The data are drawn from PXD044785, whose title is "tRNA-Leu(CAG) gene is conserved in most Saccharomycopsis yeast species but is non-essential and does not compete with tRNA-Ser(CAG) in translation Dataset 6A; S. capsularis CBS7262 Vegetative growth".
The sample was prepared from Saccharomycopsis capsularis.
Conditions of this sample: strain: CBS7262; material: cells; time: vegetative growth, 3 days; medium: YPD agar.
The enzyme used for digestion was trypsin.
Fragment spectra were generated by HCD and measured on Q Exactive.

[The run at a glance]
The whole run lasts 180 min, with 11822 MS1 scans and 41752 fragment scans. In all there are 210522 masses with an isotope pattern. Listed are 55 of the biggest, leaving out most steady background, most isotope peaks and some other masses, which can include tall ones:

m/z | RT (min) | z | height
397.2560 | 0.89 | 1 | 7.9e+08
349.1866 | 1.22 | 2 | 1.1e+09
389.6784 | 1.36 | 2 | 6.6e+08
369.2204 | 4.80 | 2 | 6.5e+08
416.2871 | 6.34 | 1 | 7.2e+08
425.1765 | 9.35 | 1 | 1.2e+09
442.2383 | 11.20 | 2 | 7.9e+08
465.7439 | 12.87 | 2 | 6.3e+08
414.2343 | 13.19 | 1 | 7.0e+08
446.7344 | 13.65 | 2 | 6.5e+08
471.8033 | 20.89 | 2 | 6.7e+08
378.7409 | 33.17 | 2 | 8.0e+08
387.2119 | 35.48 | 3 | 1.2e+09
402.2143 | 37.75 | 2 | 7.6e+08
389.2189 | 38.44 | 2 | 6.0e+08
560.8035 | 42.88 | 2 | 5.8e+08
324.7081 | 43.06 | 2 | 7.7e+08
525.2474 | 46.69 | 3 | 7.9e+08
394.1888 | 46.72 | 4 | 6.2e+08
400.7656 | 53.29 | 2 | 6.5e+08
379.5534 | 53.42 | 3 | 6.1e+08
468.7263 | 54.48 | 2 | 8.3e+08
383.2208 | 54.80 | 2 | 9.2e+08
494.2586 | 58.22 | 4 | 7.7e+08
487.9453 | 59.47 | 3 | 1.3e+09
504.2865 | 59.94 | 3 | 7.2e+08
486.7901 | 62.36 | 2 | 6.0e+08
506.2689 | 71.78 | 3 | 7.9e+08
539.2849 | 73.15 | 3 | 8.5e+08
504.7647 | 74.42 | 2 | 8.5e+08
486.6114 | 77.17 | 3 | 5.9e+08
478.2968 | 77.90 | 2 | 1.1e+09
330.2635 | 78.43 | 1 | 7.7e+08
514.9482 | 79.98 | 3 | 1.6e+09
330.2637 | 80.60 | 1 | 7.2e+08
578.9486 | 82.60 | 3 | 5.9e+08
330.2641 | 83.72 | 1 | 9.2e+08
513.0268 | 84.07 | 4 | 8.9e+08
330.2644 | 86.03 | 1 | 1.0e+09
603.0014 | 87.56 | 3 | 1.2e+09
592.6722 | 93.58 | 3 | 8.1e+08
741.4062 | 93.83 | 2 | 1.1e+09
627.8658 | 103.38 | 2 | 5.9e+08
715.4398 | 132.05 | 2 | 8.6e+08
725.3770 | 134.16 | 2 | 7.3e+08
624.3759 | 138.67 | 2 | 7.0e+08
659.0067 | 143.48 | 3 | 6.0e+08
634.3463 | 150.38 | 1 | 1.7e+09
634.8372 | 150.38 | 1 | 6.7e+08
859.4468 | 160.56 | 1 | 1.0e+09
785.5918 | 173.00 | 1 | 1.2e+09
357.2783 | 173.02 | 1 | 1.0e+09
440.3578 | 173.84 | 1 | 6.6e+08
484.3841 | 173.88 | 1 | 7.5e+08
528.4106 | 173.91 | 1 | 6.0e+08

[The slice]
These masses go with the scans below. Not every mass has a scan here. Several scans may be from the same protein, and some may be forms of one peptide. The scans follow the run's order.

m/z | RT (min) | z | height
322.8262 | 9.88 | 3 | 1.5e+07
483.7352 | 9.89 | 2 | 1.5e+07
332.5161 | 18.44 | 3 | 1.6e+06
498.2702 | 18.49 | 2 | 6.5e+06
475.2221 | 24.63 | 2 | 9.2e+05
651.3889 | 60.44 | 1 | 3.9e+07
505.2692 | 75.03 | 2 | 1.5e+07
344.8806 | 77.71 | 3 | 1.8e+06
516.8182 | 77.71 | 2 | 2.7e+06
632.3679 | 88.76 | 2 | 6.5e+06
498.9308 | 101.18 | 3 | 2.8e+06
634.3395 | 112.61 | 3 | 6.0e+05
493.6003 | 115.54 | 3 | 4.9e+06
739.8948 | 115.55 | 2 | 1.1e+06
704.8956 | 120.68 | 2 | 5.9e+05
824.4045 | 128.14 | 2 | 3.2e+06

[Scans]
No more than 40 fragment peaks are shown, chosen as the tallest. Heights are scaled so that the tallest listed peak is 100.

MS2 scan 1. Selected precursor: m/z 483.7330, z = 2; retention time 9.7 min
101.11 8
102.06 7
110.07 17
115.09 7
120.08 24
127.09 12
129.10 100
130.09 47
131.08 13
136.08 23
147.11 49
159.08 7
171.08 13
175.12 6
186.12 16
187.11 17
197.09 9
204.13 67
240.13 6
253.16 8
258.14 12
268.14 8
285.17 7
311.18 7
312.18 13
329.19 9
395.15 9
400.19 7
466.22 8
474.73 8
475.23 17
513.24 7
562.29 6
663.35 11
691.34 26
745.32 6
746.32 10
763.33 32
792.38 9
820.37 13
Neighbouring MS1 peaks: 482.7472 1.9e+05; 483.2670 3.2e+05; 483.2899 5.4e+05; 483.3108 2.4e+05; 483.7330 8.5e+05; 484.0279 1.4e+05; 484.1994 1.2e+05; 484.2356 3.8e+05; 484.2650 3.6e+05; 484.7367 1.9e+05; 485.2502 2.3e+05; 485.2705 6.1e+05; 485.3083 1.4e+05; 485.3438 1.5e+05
Matched peaks: 147.11 y1; 204.13 y2; 285.17 b2; 400.19 b3; 763.33 b6; 129.10 y1-H2O; 130.09 y1-NH3; 186.12 y2-H2O; 187.11 y2-NH3; 268.14 b2-NH3; 745.32 b6-H2O; 474.73 precursor-H2O(2+); 101.11 Imm-K; 120.08 Imm-F
Possible sequences:
1. QRDFTDGK | 99%

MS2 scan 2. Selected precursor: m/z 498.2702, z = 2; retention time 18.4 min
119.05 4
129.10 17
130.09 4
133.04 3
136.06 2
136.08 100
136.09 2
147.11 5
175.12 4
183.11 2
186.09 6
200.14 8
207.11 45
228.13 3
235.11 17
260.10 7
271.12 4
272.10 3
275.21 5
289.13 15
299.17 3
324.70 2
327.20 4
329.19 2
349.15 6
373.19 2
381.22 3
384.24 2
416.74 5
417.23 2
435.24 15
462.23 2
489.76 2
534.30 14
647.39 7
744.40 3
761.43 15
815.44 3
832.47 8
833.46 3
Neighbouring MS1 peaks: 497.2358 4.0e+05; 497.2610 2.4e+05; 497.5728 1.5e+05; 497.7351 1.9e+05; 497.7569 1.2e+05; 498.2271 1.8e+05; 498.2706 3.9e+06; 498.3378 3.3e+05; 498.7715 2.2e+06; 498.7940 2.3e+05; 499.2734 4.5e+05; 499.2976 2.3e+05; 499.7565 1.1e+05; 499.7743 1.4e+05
Matched peaks: 147.11 y1; 275.21 y2; 435.24 y3; 534.30 y4; 647.39 y5; 761.43 y6; 381.22 y6(2+); 832.47 y7; 416.74 y7(2+); 235.11 b2; 349.15 b3; 462.23 b4; 129.10 y1-H2O; 130.09 y1-NH3; 744.40 y6-NH3; 815.44 y7-NH3; 207.11 a2; 489.76 precursor-NH3(2+); 186.09 int AN; 200.14 int NL-CO; 228.13 int NL; 260.10 int VC[Carbamidomethyl]; 289.13 int C[Carbamidomethyl]K; 299.17 int ANL; 327.20 int NLV; 373.19 int LVC[Carbamidomethyl]; 133.04 Imm-C(cam); 136.08 Imm-Y
Possible sequences:
1. YANLVC[Carbamidomethyl]KK | 99%

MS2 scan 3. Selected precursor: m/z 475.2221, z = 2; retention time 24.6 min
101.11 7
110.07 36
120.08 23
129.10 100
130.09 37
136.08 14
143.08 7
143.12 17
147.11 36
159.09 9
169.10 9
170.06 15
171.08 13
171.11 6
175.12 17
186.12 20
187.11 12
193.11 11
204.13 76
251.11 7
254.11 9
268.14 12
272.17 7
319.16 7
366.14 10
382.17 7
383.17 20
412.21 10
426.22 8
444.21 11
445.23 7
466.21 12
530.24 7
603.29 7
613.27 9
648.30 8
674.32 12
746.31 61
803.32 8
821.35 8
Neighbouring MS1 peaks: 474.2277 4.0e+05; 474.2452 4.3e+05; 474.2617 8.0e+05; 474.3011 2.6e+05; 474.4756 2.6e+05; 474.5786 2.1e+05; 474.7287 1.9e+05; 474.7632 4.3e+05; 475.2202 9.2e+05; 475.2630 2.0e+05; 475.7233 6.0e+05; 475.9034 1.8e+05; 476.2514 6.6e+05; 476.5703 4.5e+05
Compared with scan 1, the neutral mass is about 17.02 Da lighter. The peaks in common include scan 1's y1 and y2. Moved by the same mass: scan 1's b2 to 268.14, b3 to 383.17, b6 to 746.31.
Matched peaks: 147.11 y1; 204.13 y2; 319.16 y3; 268.14 b2; 383.17 b3; 530.24 b4; 746.31 b6; 803.32 b7; 129.10 y1-H2O; 130.09 y1-NH3; 186.12 y2-H2O; 187.11 y2-NH3; 251.11 b2-NH3; 366.14 b3-NH3; 613.27 b5-H2O; 466.21 precursor-H2O(2+); 101.11 Imm-K; 120.08 Imm-F
Possible sequences:
1. [Gln->pyro-Glu]-QRDFTDGK | 99%

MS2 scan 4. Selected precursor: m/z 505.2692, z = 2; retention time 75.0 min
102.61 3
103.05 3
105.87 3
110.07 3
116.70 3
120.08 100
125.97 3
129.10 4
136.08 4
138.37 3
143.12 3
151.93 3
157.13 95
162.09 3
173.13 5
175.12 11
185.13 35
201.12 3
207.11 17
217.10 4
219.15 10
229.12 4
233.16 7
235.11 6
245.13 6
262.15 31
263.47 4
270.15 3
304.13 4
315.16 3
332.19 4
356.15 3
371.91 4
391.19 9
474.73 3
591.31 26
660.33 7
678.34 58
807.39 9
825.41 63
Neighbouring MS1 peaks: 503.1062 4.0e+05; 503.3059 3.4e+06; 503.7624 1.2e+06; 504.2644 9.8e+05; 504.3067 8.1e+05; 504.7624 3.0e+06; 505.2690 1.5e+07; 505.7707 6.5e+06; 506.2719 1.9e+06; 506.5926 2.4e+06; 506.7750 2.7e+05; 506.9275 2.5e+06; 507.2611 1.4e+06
Matched peaks: 175.12 y1; 262.15 y2; 391.19 y3; 591.31 y5; 678.34 y6; 825.41 y7; 185.13 b2; 245.13 y2-NH3; 660.33 y6-H2O; 807.39 y7-H2O; 157.13 a2; 173.13 int SL-CO; 201.12 int SL; 207.11 int FS-CO; 217.10 int FS-H2O; 235.11 int FS; 120.08 Imm-F
Possible sequences:
1. ALFSSLESR | 99%

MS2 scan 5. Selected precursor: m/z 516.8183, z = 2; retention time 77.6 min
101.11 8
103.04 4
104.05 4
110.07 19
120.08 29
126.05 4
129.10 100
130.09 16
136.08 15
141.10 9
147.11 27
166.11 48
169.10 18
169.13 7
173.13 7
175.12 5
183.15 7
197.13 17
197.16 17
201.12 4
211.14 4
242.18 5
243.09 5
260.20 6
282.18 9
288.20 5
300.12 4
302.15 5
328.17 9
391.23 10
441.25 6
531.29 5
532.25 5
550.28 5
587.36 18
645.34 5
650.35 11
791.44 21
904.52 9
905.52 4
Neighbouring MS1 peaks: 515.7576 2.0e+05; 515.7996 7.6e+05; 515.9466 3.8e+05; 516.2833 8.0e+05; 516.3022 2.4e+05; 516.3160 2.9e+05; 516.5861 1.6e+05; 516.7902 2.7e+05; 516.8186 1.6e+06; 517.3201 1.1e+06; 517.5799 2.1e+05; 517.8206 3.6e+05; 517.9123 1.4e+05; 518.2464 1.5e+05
Matched peaks: 147.11 y1; 260.20 y2; 391.23 y3; 587.36 y5; 791.44 y7; 904.52 y8; 242.18 b2; 129.10 y1-H2O; 130.09 y1-NH3; 282.18 b3-NH3; 101.11 a1; 302.15 int GFP; 328.17 int PVM; 441.25 int PVMI; 104.05 Imm-M; 120.08 Imm-F
Possible sequences:
1. KIGFPVMIK | 99%

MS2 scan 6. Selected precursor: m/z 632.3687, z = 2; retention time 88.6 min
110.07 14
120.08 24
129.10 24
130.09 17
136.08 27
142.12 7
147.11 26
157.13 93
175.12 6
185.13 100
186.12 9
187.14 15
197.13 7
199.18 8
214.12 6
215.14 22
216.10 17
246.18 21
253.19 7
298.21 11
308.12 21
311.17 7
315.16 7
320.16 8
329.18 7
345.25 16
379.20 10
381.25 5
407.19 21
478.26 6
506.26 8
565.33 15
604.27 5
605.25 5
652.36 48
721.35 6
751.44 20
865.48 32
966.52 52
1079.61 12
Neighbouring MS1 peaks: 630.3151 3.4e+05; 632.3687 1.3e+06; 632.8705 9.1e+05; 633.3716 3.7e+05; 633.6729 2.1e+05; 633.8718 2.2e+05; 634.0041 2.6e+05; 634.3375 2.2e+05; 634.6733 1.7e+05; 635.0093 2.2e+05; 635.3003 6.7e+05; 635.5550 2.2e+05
Matched peaks: 147.11 y1; 246.18 y2; 345.25 y3; 565.33 y5; 652.36 y6; 751.44 y7; 865.48 y8; 966.52 y9; 1079.61 y10; 185.13 b2; 298.21 b3; 129.10 y1-H2O; 130.09 y1-NH3; 381.25 b4-H2O; 157.13 a2; 186.12 int NV-CO; 187.14 int IT-CO; 197.13 int IT-H2O; 214.12 int NV; 215.14 int IT; 216.10 int TN; 308.12 int SGY; 311.17 int ITN-H2O; 315.16 int TNV; 320.16 int GYV; 329.18 int ITN; 407.19 int VSGY; 136.08 Imm-Y
Possible sequences:
1. ALITNVSGYVVK | 99%

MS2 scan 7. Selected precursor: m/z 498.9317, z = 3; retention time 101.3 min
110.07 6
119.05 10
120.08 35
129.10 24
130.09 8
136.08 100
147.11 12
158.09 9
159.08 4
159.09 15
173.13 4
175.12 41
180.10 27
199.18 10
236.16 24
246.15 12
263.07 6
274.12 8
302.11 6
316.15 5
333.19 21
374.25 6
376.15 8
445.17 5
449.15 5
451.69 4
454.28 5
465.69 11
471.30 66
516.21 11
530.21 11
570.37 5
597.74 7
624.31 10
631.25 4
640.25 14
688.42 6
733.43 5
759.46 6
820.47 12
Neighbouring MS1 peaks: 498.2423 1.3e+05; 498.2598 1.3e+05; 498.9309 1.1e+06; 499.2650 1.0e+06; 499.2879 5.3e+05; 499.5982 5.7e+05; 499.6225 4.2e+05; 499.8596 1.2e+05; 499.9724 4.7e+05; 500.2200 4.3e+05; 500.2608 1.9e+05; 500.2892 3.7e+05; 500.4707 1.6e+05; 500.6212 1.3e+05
Matched peaks: 175.12 y1; 374.25 y3; 471.30 y4; 236.16 y4(2+); 570.37 y5; 733.43 y6; 820.47 y7; 376.15 b3; 158.09 y1-NH3; 454.28 y4-NH3; 263.07 int M[Oxidation]D; 274.12 int DW-CO; 302.11 int DW; 449.15 int M[Oxidation]DW; 136.08 Imm-Y; 159.09 Imm-W
Possible sequences:
1. IM[Oxidation]DWLSYVPAKR | 99%

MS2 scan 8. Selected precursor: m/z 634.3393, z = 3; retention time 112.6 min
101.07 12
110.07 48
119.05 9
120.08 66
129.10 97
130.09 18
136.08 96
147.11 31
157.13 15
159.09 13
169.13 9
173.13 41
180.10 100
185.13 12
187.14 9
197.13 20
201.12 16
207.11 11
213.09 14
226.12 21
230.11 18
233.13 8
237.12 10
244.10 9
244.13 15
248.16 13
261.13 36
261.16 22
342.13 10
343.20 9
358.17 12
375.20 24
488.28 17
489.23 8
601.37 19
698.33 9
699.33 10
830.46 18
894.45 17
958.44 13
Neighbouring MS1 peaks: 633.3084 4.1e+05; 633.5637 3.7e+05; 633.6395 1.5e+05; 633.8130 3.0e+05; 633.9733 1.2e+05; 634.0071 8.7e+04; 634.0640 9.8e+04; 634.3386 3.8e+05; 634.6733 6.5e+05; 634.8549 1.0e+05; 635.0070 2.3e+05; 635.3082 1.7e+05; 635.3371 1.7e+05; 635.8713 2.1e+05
Matched peaks: 147.11 y1; 261.16 y2; 375.20 y3; 488.28 y4; 601.37 y5; 830.46 y7; 894.45 y15(2+); 261.13 b2; 489.23 b4; 958.44 b8; 129.10 y1-H2O; 130.09 y1-NH3; 244.13 y2-NH3; 358.17 y3-NH3; 197.13 b2-CH4SO; 233.13 a2; 342.13 int PDE; 343.20 int ITQ; 101.07 Imm-Q
Possible sequences:
1. IM[Oxidation]LDKPDEITQLLNNK | 99%

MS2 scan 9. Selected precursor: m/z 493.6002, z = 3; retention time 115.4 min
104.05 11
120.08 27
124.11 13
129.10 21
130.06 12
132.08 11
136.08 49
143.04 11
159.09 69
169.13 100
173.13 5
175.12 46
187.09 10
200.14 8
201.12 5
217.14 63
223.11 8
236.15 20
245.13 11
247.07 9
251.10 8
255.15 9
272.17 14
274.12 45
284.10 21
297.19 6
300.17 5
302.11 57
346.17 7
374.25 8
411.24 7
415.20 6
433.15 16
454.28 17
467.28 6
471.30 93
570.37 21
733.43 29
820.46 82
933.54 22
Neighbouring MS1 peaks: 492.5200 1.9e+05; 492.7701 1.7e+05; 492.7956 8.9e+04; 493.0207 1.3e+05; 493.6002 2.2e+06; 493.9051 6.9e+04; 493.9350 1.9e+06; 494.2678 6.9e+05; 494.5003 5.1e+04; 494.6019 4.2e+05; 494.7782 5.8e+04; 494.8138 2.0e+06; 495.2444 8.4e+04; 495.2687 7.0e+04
Compared with scan 7, the neutral mass is about 15.99 Da lighter. The peaks in common include scan 7's y1, y3, y4, y4(2+), y5, y6 and y7.
Matched peaks: 175.12 y1; 374.25 y3; 471.30 y4; 236.15 y4(2+); 570.37 y5; 733.43 y6; 820.46 y7; 933.54 y8; 467.28 y8(2+); 245.13 b2; 454.28 y4-NH3; 217.14 a2; 173.13 int LS-CO; 200.14 int AK; 201.12 int LS; 223.11 int SY-CO; 247.07 int MD; 251.10 int SY; 272.17 int WL-CO; 274.12 int DW-CO; 297.19 int PAK; 300.17 int WL; 302.11 int DW; 415.20 int DWL; 433.15 int MDW; 104.05 Imm-M; 136.08 Imm-Y; 159.09 Imm-W
Possible sequences:
1. IMDWLSYVPAKR | 99%

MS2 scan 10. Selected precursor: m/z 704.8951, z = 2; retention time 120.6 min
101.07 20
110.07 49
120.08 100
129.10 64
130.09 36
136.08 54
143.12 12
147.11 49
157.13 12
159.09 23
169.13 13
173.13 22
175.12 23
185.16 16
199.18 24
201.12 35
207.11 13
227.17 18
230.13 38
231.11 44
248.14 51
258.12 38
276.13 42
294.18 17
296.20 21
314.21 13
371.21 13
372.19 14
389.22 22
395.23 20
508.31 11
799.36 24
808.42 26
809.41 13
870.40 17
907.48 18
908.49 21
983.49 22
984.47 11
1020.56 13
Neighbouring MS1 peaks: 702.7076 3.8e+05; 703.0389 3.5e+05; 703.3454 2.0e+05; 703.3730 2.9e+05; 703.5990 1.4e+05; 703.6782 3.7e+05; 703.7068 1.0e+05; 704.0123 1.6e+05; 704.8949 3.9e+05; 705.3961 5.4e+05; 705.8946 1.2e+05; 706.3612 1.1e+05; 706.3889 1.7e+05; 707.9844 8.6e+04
Matched peaks: 147.11 y1; 294.18 y2; 395.23 y3; 508.31 y4; 808.42 y7; 907.48 y8; 276.13 b2; 389.22 b3; 129.10 y1-H2O; 130.09 y1-NH3; 258.12 b2-H2O; 371.21 b3-H2O; 372.19 b3-NH3; 101.07 a1; 248.14 a2; 199.18 int II-CO; 227.17 int II; 120.08 Imm-F; 908.49 y8+i
Possible sequences:
1. QFIIVANDITFK | 99%

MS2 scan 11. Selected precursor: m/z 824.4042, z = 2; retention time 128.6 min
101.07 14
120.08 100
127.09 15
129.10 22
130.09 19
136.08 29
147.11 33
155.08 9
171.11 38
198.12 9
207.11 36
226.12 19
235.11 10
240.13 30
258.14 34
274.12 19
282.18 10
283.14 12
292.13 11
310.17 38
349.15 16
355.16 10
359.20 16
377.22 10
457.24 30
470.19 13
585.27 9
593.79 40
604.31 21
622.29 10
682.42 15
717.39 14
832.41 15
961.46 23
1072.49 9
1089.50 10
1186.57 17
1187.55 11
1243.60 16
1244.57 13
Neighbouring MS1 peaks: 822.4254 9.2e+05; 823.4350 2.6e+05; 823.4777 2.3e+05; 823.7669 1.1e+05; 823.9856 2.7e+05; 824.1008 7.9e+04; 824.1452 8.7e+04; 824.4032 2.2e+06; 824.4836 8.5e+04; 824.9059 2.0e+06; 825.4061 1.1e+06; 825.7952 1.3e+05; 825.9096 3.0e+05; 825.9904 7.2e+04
Matched peaks: 147.11 y1; 310.17 y2; 457.24 y3; 604.31 y4; 717.39 y5; 832.41 y6; 961.46 y7; 1089.50 y8; 1186.57 y9; 593.79 y9(2+); 1243.60 y10; 622.29 y10(2+); 171.11 b2; 258.14 b3; 129.10 y1-H2O; 130.09 y1-NH3; 1072.49 y8-NH3; 585.27 y9-NH3(2+); 240.13 b3-H2O; 127.09 int GP-CO; 155.08 int GP; 198.12 int PQ-CO; 207.11 int SF-CO; 226.12 int PQ; 235.11 int SF; 274.12 int GSF-H2O; 283.14 int GPQ; 292.13 int GSF; 349.15 int GSFG; 355.16 int PQE; 470.19 int PQED; 101.07 Imm-Q; 120.08 Imm-F; 136.08 Imm-Y
Possible sequences:
1. IGSFGPQEDLFFYK | 99%

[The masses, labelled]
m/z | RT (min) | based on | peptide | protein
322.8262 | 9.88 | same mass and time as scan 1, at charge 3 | QRDFTDGK | Ribosomal 40S subunit protein S18A (A0AAV5QKU0)
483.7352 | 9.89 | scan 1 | QRDFTDGK | Ribosomal 40S subunit protein S18A (A0AAV5QKU0)
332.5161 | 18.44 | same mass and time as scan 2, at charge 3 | YANLVC[Carbamidomethyl]KK | Ribosomal 40S subunit protein S18A (A0AAV5QKU0)
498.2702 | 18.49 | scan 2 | YANLVC[Carbamidomethyl]KK | Ribosomal 40S subunit protein S18A (A0AAV5QKU0)
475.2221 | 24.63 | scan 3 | [Gln->pyro-Glu]-QRDFTDGK | Ribosomal 40S subunit protein S18A (A0AAV5QKU0)
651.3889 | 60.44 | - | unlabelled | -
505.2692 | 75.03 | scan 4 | ALFSSLESR | Acetyl-CoA carboxylase (A0AAV5QGQ6)
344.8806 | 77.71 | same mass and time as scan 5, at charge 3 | KIGFPVMIK | Acetyl-CoA carboxylase (A0AAV5QGQ6)
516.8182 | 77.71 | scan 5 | KIGFPVMIK | Acetyl-CoA carboxylase (A0AAV5QGQ6)
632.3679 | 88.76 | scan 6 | ALITNVSGYVVK | Acetyl-CoA carboxylase (A0AAV5QGQ6)
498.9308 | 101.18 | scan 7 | IM[Oxidation]DWLSYVPAKR | Acetyl-CoA carboxylase (A0AAV5QGQ6)
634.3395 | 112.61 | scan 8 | IM[Oxidation]LDKPDEITQLLNNK | Proteasome regulatory particle lid subunit (A0AAV5QS75)
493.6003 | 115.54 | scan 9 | IMDWLSYVPAKR | Acetyl-CoA carboxylase (A0AAV5QGQ6)
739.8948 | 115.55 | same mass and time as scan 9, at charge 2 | IMDWLSYVPAKR | Acetyl-CoA carboxylase (A0AAV5QGQ6)
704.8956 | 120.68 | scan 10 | QFIIVANDITFK | Acetyl-CoA carboxylase (A0AAV5QGQ6)
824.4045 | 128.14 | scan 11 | IGSFGPQEDLFFYK | Acetyl-CoA carboxylase (A0AAV5QGQ6)

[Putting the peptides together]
- Scans 1, 2 and 3: 2 peptides of Ribosomal 40S subunit protein S18A (DASC09_021080, A0AAV5QKU0, Saccharomycopsis crataegensis). These scans cover residues 42-49 and 89-96 of its 146 residues.
- Scans 4, 5, 6, 7, 9, 10 and 11: 6 peptides of Acetyl-CoA carboxylase (DASC09_011690, A0AAV5QGQ6, Saccharomycopsis crataegensis). These scans cover residues 237-245, 838-846, 1438-1449, 1577-1602 and 1796-1807 of its 2227 residues.